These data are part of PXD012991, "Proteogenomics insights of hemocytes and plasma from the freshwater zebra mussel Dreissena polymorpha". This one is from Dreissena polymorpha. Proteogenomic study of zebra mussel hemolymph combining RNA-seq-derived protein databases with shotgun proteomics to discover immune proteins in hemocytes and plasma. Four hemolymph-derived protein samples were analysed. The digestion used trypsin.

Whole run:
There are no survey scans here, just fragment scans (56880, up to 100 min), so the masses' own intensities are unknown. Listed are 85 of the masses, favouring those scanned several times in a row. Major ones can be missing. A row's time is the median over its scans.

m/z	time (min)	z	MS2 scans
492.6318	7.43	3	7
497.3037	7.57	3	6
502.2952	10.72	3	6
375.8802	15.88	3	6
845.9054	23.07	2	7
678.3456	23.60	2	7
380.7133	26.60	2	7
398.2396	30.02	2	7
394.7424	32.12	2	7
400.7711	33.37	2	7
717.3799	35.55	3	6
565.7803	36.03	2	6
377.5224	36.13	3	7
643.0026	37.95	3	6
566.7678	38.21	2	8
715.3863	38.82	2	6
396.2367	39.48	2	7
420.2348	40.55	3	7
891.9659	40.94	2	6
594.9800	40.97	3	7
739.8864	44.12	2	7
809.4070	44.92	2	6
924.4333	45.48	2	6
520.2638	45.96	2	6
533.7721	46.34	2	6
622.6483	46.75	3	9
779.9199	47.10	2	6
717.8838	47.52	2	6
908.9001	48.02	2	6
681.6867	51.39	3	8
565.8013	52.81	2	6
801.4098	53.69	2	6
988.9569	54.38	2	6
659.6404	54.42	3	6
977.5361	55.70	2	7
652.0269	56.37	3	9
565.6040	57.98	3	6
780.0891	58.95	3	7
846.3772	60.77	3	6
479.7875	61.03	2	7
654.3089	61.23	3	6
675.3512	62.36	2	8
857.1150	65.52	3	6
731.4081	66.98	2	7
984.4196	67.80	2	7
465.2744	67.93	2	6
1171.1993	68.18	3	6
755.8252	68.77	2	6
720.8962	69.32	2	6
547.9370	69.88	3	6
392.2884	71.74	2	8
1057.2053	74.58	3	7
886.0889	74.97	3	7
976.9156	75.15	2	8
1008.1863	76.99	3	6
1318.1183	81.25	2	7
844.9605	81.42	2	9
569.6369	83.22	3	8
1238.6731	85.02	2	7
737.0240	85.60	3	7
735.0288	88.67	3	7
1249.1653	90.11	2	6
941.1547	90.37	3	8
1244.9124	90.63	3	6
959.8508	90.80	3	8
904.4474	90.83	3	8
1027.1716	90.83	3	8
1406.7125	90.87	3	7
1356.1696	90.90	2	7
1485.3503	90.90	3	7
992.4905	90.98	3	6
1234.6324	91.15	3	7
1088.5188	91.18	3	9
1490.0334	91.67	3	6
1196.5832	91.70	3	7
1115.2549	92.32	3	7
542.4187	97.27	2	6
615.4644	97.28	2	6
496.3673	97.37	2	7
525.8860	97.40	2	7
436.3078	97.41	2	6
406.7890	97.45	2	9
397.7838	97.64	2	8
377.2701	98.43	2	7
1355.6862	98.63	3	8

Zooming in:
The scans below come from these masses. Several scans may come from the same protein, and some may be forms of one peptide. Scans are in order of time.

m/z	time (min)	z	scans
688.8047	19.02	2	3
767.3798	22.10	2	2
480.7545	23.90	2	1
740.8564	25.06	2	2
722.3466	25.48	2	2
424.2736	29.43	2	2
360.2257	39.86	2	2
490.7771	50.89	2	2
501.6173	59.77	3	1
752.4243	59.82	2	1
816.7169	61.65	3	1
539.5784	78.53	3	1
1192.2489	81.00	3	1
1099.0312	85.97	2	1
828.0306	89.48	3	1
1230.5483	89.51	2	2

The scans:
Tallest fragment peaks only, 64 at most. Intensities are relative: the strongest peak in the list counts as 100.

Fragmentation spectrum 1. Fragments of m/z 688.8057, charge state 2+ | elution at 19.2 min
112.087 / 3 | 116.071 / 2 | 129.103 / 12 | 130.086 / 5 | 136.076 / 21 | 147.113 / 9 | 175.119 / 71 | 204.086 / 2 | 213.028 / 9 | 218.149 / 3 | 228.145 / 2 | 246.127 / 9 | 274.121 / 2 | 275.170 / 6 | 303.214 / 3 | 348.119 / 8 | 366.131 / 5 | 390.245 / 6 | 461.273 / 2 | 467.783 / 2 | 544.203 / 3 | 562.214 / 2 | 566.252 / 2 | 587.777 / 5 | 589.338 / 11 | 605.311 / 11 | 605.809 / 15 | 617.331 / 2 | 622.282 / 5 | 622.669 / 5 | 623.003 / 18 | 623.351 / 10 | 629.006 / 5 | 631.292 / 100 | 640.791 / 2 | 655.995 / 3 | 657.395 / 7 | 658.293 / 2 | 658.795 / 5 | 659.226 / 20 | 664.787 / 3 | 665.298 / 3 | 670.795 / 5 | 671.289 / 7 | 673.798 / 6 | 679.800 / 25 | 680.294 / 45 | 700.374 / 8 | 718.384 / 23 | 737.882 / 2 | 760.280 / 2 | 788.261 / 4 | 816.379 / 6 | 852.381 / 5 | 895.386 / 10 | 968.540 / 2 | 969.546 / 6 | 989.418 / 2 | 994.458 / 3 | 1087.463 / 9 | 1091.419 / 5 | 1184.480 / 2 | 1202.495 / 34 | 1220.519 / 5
Match: unassigned

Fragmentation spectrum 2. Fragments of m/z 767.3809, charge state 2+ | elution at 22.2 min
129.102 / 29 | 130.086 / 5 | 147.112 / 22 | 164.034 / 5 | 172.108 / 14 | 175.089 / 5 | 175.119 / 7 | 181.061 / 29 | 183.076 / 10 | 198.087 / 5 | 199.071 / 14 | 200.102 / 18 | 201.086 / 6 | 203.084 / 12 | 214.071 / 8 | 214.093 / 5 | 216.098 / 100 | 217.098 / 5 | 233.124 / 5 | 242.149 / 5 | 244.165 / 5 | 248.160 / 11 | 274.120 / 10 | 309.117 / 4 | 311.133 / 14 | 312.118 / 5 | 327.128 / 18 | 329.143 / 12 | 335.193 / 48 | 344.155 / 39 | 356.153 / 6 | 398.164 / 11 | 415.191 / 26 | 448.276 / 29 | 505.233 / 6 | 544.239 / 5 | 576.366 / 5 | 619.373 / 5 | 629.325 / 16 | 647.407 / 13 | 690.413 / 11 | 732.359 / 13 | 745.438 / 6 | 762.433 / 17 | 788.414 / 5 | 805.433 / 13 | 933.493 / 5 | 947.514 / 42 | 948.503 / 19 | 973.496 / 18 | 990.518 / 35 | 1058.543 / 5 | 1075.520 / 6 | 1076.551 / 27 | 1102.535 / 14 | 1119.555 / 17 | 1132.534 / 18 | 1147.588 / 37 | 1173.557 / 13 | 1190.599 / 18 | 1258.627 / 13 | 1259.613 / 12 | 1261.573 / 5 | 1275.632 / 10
Match: SQQAEGQDAK[Carbamyl]ISTK (prob. 90%)
Labelled peaks: 129.10 y1-H2O; 130.09 y1-NH3; 147.11 y1; 172.11 QA-CO internal; 183.08 AE-H2O internal; 198.09 b2-H2O; 199.07 b2-NH3; 200.10 QA internal; 201.09 AE internal; 216.10 b2; 248.16 y2; 311.13 QAE-H2O internal; 327.13 b3-NH3; 329.14 QAE internal; 335.19 y3; 344.16 b3; 398.16 b4-NH3; 415.19 b4; 448.28 y4; 544.24 b5; 619.37 y5; 690.41 y6; 788.41 y7-NH3; 805.43 y7; 933.49 y8; 973.50 y9-NH3; 990.52 y9; 1102.54 y10-NH3; 1119.56 y10; 1173.56 y11-NH3; 1190.60 y11

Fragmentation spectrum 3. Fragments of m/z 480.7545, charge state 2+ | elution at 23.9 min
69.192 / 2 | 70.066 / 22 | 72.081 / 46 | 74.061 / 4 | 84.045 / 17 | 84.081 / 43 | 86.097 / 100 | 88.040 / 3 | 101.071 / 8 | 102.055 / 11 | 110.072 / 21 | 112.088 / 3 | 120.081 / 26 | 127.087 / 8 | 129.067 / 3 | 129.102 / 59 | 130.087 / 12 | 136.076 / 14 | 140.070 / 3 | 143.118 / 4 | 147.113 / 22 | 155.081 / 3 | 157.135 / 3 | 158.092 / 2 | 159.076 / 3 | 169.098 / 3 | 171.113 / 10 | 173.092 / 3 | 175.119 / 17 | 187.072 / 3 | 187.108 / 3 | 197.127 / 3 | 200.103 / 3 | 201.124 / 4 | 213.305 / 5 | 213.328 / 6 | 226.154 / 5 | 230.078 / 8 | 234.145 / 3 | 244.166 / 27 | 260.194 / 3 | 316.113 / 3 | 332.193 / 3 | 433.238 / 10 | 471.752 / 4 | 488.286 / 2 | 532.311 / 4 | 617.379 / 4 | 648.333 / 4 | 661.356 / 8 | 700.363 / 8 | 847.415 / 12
Match: LGEEVTGQK (prob. 99%)
Labelled peaks: 72.08 imm(V); 74.06 imm(T); 84.05 imm(E-H2O); 84.08 imm(K-NH3); 86.10 imm(L/I); 101.07 imm(Q); 102.06 imm(E); 129.10 y1-H2O; 130.09 y1-NH3; 143.12 a2; 147.11 y1; 171.11 b2; 316.11 GEE internal; 332.19 y3; 433.24 y4; 471.75 precursor-H2O++; 532.31 y5; 661.36 y6; 847.42 y8

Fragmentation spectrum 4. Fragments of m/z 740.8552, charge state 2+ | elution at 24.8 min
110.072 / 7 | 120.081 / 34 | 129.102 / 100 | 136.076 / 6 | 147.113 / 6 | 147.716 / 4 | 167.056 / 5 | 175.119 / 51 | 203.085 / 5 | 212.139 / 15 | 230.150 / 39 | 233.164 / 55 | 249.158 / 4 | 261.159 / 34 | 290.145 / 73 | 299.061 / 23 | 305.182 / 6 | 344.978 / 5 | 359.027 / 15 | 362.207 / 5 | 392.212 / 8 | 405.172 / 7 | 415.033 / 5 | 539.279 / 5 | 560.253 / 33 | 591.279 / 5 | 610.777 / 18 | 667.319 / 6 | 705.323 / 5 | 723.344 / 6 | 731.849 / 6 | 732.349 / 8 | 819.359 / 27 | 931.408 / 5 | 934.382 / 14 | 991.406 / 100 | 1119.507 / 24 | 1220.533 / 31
Match: FLTKGDNNSVDDR (prob. 99%)
Labelled peaks: 120.08 imm(F); 175.12 y1; 212.14 TK-H2O internal; 230.15 TK internal; 233.16 a2; 261.16 b2; 290.15 y2; 362.21 b3; 405.17 y3; 560.25 y10++; 610.78 y11++; 667.32 y12++; 731.85 precursor-H2O++; 732.35 precursor-H2O++ iso1; 819.36 y7; 934.38 y8; 991.41 y9; 1119.51 y10

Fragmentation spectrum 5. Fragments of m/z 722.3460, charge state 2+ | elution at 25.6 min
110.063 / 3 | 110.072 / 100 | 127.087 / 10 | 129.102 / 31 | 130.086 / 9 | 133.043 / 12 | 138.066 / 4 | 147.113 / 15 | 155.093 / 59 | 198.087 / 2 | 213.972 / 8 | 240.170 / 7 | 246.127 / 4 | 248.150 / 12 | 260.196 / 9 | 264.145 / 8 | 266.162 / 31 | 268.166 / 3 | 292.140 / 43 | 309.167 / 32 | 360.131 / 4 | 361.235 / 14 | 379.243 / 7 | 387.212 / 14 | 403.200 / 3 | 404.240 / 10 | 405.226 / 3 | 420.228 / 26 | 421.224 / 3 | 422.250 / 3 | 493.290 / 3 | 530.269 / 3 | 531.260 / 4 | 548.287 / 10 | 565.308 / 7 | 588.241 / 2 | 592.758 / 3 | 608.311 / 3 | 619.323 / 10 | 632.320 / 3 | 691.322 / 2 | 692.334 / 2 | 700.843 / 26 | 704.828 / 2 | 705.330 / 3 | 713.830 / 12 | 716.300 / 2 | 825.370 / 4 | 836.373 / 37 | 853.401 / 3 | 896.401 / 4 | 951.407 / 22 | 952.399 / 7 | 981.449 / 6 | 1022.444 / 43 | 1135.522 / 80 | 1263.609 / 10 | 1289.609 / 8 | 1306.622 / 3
Match: no reliable match

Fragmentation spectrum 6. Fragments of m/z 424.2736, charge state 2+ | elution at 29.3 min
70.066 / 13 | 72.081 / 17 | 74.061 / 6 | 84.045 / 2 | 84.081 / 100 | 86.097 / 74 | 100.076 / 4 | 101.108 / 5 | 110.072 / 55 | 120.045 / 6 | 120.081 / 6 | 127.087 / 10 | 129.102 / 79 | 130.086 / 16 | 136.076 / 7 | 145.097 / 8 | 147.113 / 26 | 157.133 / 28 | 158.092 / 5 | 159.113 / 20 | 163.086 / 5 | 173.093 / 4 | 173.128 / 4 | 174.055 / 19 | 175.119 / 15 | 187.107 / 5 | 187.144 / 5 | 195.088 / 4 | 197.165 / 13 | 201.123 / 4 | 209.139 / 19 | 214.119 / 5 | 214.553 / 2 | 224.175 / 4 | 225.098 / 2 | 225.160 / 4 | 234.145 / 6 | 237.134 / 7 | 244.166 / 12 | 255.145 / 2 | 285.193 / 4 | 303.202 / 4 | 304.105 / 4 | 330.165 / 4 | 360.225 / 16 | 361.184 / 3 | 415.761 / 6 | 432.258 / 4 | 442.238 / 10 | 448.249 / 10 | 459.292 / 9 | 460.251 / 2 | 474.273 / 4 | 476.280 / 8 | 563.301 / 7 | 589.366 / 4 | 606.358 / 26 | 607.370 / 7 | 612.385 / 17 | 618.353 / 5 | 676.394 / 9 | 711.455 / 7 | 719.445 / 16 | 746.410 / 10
Match: KLFVGGVK (prob. 99%)
Labelled peaks: 72.08 imm(V); 84.08 imm(K-NH3); 86.10 imm(L/I); 101.11 a1; 120.08 imm(F); 129.10 y1-H2O; 130.09 y1-NH3; 147.11 y1; 214.12 VGG internal; 224.18 b2-H2O; 225.16 b2-NH3; 285.19 y3-H2O; 303.20 y3; 360.23 y4; 361.18 FVGG internal; 415.76 precursor-NH3++; 459.29 y5; 606.36 y6; 719.45 y7

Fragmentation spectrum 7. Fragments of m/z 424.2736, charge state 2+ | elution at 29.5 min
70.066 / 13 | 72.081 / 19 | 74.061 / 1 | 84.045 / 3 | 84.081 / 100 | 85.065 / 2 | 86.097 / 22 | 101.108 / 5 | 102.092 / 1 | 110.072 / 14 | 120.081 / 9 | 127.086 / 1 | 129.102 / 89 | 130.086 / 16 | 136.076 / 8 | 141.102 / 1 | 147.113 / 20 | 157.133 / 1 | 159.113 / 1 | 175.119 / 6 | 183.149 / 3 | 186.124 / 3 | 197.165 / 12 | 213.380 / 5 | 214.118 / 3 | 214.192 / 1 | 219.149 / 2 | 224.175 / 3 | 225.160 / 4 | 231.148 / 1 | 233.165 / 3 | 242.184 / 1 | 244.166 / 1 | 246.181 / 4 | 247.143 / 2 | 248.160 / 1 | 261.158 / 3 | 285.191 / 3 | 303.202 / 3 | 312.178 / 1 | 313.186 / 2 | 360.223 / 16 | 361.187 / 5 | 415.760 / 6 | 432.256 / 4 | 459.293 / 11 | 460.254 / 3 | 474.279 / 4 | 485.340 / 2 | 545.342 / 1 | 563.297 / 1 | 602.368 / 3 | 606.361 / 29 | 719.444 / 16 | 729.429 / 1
Same precursor as scan 6 and at about the same time. Shared peaks include scan 6's y1, y3, y4, y5, y6 and y7.
Match: KLFVGGVK (prob. 99%)
Labelled peaks: 72.08 imm(V); 84.08 imm(K-NH3); 86.10 imm(L/I); 101.11 a1; 120.08 imm(F); 129.10 y1-H2O; 130.09 y1-NH3; 147.11 y1; 214.12 VGG internal; 214.19 a2; 224.18 b2-H2O; 225.16 b2-NH3; 242.18 b2; 246.18 y2; 285.19 y3-H2O; 303.20 y3; 313.19 VGGV internal; 360.22 y4; 361.19 FVGG internal; 415.76 precursor-NH3++; 459.29 y5; 545.34 b5; 602.37 b6; 606.36 y6; 719.44 y7

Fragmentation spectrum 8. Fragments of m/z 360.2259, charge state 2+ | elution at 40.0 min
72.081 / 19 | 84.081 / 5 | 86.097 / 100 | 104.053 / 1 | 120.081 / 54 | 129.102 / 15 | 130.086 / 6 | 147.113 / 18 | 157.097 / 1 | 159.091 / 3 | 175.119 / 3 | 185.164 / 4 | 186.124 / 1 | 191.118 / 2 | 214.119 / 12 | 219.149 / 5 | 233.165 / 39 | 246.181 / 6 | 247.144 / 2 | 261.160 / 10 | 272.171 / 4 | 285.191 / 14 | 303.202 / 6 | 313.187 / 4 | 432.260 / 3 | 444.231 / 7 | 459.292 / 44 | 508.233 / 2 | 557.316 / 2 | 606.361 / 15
Against scan 6, this peptide measures about 128.10 Da lighter. The peaks in common include that scan's y1, y3, y5 and y6.
Match: LFVGGVK (prob. 95%)
Labelled peaks: 72.08 imm(V); 84.08 imm(K-NH3); 86.10 imm(L/I); 120.08 imm(F); 129.10 y1-H2O; 130.09 y1-NH3; 147.11 y1; 157.10 VG internal; 214.12 VGG internal; 219.15 FV-CO internal; 233.17 a2; 246.18 y2; 247.14 FV internal; 261.16 b2; 285.19 y3-H2O; 303.20 y3; 313.19 VGGV internal; 459.29 y5; 606.36 y6

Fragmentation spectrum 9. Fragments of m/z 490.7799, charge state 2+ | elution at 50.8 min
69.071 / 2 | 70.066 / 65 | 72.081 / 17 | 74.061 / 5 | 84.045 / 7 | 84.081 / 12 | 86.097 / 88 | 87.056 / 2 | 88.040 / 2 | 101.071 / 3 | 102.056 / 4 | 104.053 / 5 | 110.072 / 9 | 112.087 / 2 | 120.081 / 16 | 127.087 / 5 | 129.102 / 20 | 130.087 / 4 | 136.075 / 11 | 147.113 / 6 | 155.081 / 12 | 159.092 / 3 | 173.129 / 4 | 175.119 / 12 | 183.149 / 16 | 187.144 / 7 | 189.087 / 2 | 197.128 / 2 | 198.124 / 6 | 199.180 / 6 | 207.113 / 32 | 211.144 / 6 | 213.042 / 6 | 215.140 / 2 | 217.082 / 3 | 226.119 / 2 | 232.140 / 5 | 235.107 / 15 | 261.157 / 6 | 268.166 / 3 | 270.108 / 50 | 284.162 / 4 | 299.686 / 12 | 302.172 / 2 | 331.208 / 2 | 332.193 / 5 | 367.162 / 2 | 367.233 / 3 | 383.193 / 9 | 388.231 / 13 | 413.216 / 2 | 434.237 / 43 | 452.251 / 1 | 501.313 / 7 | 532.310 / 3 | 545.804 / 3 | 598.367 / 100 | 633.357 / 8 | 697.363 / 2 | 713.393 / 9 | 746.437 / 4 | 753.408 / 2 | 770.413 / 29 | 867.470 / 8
Match: LPGDPLGVGR (prob. 99%)
Labelled peaks: 70.07 imm(P); 72.08 imm(V); 86.10 imm(L/I); 88.04 imm(D); 112.09 imm(R-NH3); 127.09 PG-CO internal; 155.08 PG internal; 175.12 y1; 183.15 a2; 211.14 b2; 232.14 y2; 268.17 b3; 270.11 PGD internal; 299.69 y6++; 331.21 y3; 367.16 PGDP internal; 367.23 PLGV internal; 383.19 b4; 388.23 y4; 434.24 y9++; 501.31 y5; 598.37 y6; 713.39 y7; 770.41 y8; 867.47 y9
Looks chimeric with: SFITSIANK (2+, m/z 490.77): 147.11 y1; 235.11 b2; 261.16 y2; 332.19 y3; 532.31 y5; 633.36 y6; 746.44 y7

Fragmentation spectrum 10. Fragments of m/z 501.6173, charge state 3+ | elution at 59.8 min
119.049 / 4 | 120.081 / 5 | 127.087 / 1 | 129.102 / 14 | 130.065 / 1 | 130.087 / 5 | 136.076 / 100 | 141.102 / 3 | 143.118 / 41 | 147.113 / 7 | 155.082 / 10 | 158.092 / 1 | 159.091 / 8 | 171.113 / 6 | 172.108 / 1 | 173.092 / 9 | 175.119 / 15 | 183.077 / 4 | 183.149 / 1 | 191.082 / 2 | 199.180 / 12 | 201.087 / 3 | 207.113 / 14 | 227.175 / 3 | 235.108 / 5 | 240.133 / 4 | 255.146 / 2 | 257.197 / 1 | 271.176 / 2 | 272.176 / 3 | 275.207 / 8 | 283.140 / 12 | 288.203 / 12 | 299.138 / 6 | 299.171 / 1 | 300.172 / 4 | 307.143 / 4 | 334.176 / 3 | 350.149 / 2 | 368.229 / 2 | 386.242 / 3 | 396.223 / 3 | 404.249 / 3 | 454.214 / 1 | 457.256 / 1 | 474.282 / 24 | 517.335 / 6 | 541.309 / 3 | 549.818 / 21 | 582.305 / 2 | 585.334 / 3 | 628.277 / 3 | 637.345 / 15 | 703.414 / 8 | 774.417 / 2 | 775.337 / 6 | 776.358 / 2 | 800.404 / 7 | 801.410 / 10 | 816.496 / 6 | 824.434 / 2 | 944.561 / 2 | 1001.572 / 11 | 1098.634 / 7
Match: GLYAPGQLWLEKK (prob. 99%)
Labelled peaks: 127.09 PG-CO internal; 129.10 y1-H2O; 130.09 y1-NH3; 136.08 imm(Y); 143.12 a2; 147.11 y1; 155.08 PG internal; 159.09 imm(W); 171.11 b2; 207.11 YA-CO internal; 235.11 YA internal; 257.20 y2-H2O; 272.18 LW-CO internal; 275.21 y2; 283.14 PGQ internal; 299.17 GQL internal; 300.17 LW internal; 334.18 b3; 386.24 y3-H2O; 396.22 PGQL internal; 404.25 y3; 517.34 y4; 541.31 y9-NH3++; 549.82 y9++; 582.31 PGQLW internal; 585.33 y10++; 703.41 y5; 816.50 y6; 944.56 y7; 1001.57 y8; 1098.63 y9

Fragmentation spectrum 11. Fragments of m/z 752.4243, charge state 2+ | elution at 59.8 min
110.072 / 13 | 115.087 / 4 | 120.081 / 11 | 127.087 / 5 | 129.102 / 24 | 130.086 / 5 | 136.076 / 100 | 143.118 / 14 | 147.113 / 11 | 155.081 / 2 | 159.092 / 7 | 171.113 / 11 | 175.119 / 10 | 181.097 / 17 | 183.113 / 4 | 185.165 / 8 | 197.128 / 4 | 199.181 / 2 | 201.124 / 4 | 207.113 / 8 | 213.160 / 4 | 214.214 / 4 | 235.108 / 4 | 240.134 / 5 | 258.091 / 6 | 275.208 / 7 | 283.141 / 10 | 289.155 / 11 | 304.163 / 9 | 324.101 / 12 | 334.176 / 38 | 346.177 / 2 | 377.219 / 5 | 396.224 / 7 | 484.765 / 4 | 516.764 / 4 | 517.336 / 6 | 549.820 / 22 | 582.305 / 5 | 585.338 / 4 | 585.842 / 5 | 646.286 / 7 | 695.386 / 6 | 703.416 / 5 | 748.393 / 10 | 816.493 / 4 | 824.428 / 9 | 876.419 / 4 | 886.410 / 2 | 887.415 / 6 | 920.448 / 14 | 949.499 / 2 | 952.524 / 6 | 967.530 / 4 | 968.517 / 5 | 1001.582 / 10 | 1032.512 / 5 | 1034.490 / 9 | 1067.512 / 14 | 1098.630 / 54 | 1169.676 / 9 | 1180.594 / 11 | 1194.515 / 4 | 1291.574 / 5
Match: GLYAPGQLWLEKK with an M+1 precursor (prob. 99%)
Labelled peaks: 127.09 PG-CO internal; 129.10 y1-H2O; 130.09 y1-NH3; 136.08 imm(Y); 143.12 a2; 147.11 y1; 155.08 PG internal; 159.09 imm(W); 171.11 b2; 207.11 YA-CO internal; 235.11 YA internal; 275.21 y2; 283.14 PGQ internal; 334.18 b3; 396.22 PGQL internal; 517.34 y4; 549.82 y9++; 582.31 PGQLW internal; 585.34 y10++; 585.84 y10++ iso1; 695.39 PGQLWL internal; 703.42 y5; 816.49 y6; 1001.58 y8; 1098.63 y9; 1169.68 y10

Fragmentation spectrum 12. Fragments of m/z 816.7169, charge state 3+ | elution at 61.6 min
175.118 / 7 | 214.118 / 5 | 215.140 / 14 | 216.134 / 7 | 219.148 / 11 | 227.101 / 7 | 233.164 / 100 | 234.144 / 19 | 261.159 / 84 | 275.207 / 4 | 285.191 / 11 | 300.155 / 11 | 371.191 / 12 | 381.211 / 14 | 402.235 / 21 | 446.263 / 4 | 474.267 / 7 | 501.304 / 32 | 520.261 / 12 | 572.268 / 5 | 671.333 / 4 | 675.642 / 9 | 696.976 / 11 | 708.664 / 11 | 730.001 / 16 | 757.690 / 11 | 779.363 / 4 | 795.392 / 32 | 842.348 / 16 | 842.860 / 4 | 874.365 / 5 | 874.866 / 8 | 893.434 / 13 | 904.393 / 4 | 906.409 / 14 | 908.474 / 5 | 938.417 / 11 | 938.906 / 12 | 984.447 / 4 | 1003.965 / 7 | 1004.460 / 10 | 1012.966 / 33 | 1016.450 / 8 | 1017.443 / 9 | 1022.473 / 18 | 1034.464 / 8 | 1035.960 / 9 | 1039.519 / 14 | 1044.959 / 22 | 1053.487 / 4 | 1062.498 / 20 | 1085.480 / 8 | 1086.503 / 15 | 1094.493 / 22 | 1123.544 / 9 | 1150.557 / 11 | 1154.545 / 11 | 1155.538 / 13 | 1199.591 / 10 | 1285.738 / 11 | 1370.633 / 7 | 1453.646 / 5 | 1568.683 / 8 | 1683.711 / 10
Match: LFVGGVKDDM[Oxidation]SEDMIREEFSK (prob. 99%)
Labelled peaks: 214.12 VGG internal; 216.13 y2-H2O; 233.16 a2; 234.14 y2; 261.16 b2; 285.19 GVK internal; 381.21 y3; 474.27 b5; 520.26 y8++; 696.98 y18+++; 730.00 y19+++; 795.39 y6; 874.37 y14++; 874.87 y14++ iso1; 906.41 y15-CH4SO++; 908.47 y7; 938.42 y15++; 984.45 y17-CH4SO++; 1012.97 y18-CH4SO++; 1016.45 y17++; 1034.46 b18++; 1035.96 y18-H2O++; 1039.52 y8; 1044.96 y18++; 1062.50 y19-CH4SO++; 1085.48 y19-H2O++; 1094.49 y19++; 1154.55 y9; 1155.54 y9 iso1; 1370.63 y11; 1453.65 y12-CH4SO; 1568.68 y13-CH4SO; 1683.71 y14-CH4SO

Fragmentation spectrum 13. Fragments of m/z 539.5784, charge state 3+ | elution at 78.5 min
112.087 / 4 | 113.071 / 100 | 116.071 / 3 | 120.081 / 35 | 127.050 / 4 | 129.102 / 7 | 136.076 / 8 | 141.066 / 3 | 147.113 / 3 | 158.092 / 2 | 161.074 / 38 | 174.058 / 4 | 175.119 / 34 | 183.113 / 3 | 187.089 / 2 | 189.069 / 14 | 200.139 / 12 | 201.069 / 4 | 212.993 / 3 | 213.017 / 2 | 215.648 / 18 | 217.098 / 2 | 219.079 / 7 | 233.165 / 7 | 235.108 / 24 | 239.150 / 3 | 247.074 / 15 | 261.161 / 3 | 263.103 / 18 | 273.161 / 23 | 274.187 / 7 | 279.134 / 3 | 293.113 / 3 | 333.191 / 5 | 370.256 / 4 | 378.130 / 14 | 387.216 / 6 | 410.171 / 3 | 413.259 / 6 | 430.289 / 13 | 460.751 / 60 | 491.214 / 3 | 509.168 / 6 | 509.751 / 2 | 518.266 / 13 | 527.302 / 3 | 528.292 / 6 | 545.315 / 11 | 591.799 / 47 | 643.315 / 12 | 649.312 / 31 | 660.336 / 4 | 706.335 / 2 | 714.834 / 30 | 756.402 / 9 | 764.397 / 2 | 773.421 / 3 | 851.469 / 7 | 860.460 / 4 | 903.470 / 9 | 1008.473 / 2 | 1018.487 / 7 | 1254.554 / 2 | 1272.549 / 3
Match: GMMDFDFLDDVRR (prob. 99%)
Labelled peaks: 112.09 imm(R-NH3); 120.08 imm(F); 158.09 y1-NH3; 161.07 a2; 175.12 y1; 189.07 b2; 215.65 y3++; 219.08 MD-CO internal; 233.17 FL-CO internal; 235.11 DF-CO internal; 247.07 MD internal; 261.16 FL internal; 263.10 DF internal; 273.16 y4++; 378.13 DFD internal; 387.22 y6++; 410.17 FDF internal; 413.26 y3-NH3; 430.29 y3; 460.75 y7++; 491.21 DFLD internal; 509.17 MDFD internal; 509.75 y8-NH3++; 518.27 y8++; 527.30 y4-H2O; 528.29 y4-NH3; 545.32 y4; 591.80 y9++; 643.32 y5-NH3; 649.31 y10++; 660.34 y5; 714.83 y11++; 756.40 y6-NH3; 773.42 y6; 903.47 y7-NH3; 1018.49 y8-NH3

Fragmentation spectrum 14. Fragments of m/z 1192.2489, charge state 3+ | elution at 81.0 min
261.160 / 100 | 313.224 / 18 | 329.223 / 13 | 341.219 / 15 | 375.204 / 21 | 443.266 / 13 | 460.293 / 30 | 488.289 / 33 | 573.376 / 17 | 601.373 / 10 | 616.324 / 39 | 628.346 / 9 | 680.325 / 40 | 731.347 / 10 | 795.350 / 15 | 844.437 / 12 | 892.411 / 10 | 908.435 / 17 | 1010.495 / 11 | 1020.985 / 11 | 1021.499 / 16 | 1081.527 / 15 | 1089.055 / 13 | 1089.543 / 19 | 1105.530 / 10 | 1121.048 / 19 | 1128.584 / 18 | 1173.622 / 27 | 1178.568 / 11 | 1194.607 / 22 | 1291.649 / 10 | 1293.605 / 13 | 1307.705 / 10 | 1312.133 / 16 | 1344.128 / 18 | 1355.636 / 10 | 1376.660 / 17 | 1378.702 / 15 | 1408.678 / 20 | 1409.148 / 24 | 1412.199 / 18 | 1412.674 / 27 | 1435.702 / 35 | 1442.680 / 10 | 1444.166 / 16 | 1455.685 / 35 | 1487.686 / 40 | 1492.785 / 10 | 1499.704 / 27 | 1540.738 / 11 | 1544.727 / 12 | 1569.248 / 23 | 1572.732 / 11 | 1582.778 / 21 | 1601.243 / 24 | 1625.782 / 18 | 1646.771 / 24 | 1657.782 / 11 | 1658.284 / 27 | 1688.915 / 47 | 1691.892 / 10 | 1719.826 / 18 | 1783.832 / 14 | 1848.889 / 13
Match: IFLGGLSAETTEDSIKEHFGSYGNIIDC[Carbamidomethyl]VVM[Oxidation]R (prob. 99%)
Labelled peaks: 261.16 b2; 341.22 NII internal; 375.20 FLGG internal; 460.29 a5; 488.29 b5; 573.38 a6; 601.37 b6; 616.32 y5-CH4SO; 680.33 y5; 731.35 y6-CH4SO; 795.35 y6; 844.44 y7-CH4SO; 892.41 y15++; 908.44 y7; 1020.99 y17++; 1105.53 y30+++; 1121.05 y19++; 1128.58 y10-CH4SO; 1178.57 y20++; 1291.65 y11-CH4SO; 1293.61 y22++; 1312.13 y23-CH4SO++; 1344.13 y23++; 1355.64 y11; 1435.70 y13-CH4SO; 1442.68 y12; 1444.17 y25++; 1455.69 y26-CH4SO++; 1487.69 y26++; 1499.70 y13; 1540.74 y28-CH4SO++; 1569.25 b29-NH3++; 1572.73 y28++; 1582.78 y14-CH4SO; 1601.24 y29++; 1625.78 y30-CH4SO++; 1646.77 y14; 1657.78 y30++; 1658.28 y30++ iso1; 1719.83 y15-CH4SO; 1783.83 y15

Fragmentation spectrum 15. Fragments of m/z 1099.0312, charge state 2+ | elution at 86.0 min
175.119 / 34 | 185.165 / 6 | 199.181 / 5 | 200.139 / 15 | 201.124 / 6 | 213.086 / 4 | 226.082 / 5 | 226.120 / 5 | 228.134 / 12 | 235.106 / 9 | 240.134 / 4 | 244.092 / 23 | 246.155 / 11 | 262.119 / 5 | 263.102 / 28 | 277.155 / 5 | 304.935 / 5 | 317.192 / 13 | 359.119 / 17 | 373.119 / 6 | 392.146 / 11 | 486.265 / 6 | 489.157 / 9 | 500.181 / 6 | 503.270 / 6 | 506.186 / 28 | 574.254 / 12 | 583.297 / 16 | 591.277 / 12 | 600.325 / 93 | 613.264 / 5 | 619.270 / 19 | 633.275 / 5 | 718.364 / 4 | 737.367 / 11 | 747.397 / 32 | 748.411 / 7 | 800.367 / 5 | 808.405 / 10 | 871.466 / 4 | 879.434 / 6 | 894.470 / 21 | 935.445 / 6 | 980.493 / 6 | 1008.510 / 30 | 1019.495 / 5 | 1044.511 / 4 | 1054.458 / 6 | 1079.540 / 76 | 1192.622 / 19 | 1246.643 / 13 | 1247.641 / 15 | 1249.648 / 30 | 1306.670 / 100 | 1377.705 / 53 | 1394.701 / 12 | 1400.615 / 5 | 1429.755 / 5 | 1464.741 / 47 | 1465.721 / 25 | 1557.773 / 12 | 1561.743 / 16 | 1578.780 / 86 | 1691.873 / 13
Match: FDENINSAGGIANFFPWAAR (prob. 99%)
Labelled peaks: 175.12 y1; 200.14 NI-CO internal; 226.08 EN-H2O internal; 228.13 NI internal; 235.11 a2; 244.09 EN internal; 246.16 y2; 262.12 NF internal; 263.10 b2; 317.19 y3; 359.12 DEN internal; 392.15 b3; 489.16 b4-NH3; 503.27 y4; 506.19 b4; 583.30 y5-NH3; 591.28 a5; 600.33 y5; 619.27 b5; 747.40 y6; 894.47 y7; 1008.51 y8; 1079.54 y9; 1192.62 y10; 1249.65 y11; 1306.67 y12; 1377.71 y13; 1464.74 y14; 1561.74 y15-NH3; 1578.78 y15; 1691.87 y16

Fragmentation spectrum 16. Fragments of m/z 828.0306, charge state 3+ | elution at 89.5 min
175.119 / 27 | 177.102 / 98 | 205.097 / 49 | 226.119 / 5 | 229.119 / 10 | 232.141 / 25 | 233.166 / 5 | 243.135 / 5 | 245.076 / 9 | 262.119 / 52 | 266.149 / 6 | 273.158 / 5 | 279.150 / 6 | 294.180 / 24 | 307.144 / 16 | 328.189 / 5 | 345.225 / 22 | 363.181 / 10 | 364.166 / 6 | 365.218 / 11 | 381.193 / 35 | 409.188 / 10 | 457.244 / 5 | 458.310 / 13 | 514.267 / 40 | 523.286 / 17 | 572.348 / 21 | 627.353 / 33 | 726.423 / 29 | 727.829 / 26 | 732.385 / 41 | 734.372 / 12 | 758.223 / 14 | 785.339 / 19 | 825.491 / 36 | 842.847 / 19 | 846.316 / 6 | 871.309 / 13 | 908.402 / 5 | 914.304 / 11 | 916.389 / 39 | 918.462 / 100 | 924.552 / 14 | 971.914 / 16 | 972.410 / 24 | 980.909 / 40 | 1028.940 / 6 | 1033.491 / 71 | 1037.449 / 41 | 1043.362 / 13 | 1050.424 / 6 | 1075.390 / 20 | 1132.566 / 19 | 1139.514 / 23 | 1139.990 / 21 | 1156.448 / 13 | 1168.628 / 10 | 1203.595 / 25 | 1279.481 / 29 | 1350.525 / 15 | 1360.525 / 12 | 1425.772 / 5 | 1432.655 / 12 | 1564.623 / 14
Match: GFGFIEFDDNDAVDWC[Carbamidomethyl]NLIGR with a sodium ion in place of a proton (+21.982 Da); the site is not settled (prob. 90%)
Labelled peaks: 175.12 y1; 177.10 a2; 205.10 b2; 232.14 y2; 243.14 IE internal; 262.12 b3; 345.23 y3; 381.19 a4; 409.19 b4; 458.31 y4; 572.35 y5; 732.39 y6; 785.34 y13++; 842.85 y14++; 916.39 y15++; 918.46 y7; 971.91 y16-H2O++; 972.41 y16-H2O++ iso1; 980.91 y16++; 1028.94 y17-NH3++; 1033.49 y8; 1037.45 y17++; 1050.42 b9; 1132.57 y9; 1203.60 y10; 1279.48 b11; 1350.53 b12; 1432.66 y12; 1564.62 b14

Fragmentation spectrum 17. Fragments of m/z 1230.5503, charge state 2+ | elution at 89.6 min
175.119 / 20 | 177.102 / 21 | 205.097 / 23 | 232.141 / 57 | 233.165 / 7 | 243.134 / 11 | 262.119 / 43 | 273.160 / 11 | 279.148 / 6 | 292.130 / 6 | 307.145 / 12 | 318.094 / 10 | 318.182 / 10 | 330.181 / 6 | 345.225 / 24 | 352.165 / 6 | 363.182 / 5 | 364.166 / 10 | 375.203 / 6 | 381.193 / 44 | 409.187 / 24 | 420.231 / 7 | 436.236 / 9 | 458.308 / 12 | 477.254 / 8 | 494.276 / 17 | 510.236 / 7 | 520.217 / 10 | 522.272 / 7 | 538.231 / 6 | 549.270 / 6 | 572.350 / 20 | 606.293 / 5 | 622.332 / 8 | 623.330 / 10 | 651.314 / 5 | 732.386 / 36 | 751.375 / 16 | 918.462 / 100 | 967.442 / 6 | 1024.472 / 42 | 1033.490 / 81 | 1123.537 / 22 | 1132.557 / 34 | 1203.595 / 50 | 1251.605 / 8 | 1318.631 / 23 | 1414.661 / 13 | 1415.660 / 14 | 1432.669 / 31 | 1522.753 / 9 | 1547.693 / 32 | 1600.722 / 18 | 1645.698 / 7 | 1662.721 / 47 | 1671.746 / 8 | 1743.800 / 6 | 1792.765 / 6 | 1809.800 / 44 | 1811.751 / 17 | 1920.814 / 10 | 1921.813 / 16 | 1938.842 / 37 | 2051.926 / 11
Compared with scan 16, this peptide measures about 21.98 Da lighter. Recurring here: scan 16's y4, y5, y6, y7, y8, y9, y10 and y12.
Match: GFGFIEFDDNDAVDWC[Carbamidomethyl]NLIGR (prob. 99%)
Labelled peaks: 175.12 y1; 177.10 a2; 205.10 b2; 232.14 y2; 243.13 IE internal; 262.12 b3; 318.18 GFI internal; 345.23 y3; 352.17 FGF internal; 381.19 a4; 409.19 b4; 458.31 y4; 494.28 a5; 522.27 b5; 572.35 y5; 651.31 b6; 732.39 y6; 918.46 y7; 1033.49 y8; 1132.56 y9; 1203.60 y10; 1318.63 y11; 1414.66 y12-H2O; 1415.66 y12-H2O iso1; 1432.67 y12; 1547.69 y13; 1645.70 y14-NH3; 1662.72 y14; 1792.77 y15-NH3; 1809.80 y15; 1920.81 y16-H2O; 1921.81 y16-NH3; 1938.84 y16; 2051.93 y17
Looks chimeric with: SDDVTVDAGLAAKEADELFAAGEYQVGTDESVFNR (3+, m/z 1230.57): 318.09 b3; 622.33 y5; 751.38 y6; 1024.47 y9; 1123.54 y10; 1251.61 y11; 1600.72 y14

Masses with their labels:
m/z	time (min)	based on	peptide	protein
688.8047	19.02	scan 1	unlabelled	-
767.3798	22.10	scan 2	SQQAEGQDAK[Carbamyl]ISTK	RRM domain-containing protein (A0A9D4S7U8)
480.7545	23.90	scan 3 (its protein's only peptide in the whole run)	LGEEVTGQK	Serine/threonine-protein phosphatase (A0A9D4S2X8) (rests on one peptide)
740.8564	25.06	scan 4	FLTKGDNNSVDDR	Signal peptidase complex catalytic subunit SEC11 (A0A9D4QXB6)
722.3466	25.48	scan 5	unlabelled	-
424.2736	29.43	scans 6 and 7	KLFVGGVK	RRM domain-containing protein (A0A9D4S7U8)
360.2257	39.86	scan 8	LFVGGVK	RRM domain-containing protein (A0A9D4S7U8)
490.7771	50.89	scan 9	LPGDPLGVGR	Cytochrome P450 (A0A9D4BLG3)
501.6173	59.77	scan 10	GLYAPGQLWLEKK	Signal peptidase complex catalytic subunit SEC11 (A0A9D4QXB6)
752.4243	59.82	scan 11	GLYAPGQLWLEKK with an M+1 precursor	Signal peptidase complex catalytic subunit SEC11 (A0A9D4QXB6)
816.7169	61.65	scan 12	LFVGGVKDDM[Oxidation]SEDMIREEFSK	RRM domain-containing protein (A0A9D4S7U8)
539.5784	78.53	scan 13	GMMDFDFLDDVRR	Signal peptidase complex catalytic subunit SEC11 (A0A9D4QXB6)
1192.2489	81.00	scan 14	IFLGGLSAETTEDSIKEHFGSYGNIIDC[Carbamidomethyl]VVM[Oxidation]R	RRM domain-containing protein (A0A9D4S7U8)
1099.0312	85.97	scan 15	FDENINSAGGIANFFPWAAR	Cytochrome P450 (A0A9D4BLG3)
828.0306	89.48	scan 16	GFGFIEFDDNDAVDWC[Carbamidomethyl]NLIGR plus a sodium ion in place of a proton (+21.982 Da), site not determined	RRM domain-containing protein (A0A9D4S7U8)
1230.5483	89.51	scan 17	GFGFIEFDDNDAVDWC[Carbamidomethyl]NLIGR	RRM domain-containing protein (A0A9D4S7U8)

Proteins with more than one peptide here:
- Scans 2, 6, 7, 8, 12, 14, 16 and 17: 6 peptides of RRM domain-containing protein (DPMN_017848, A0A9D4S7U8). These scans cover residues 74-105, 151-186 and 200-220 of its 386 residues.
- Scans 4, 10, 11 and 13: 3 peptides of Signal peptidase complex catalytic subunit SEC11 (DPMN_089316, A0A9D4QXB6). These scans cover residues 2-14 and 113-138 of its 181 residues.
- Scans 9 and 15: 2 peptides of Cytochrome P450 (DPMN_074227, A0A9D4BLG3). These scans cover residues 152-181 of its 443 residues.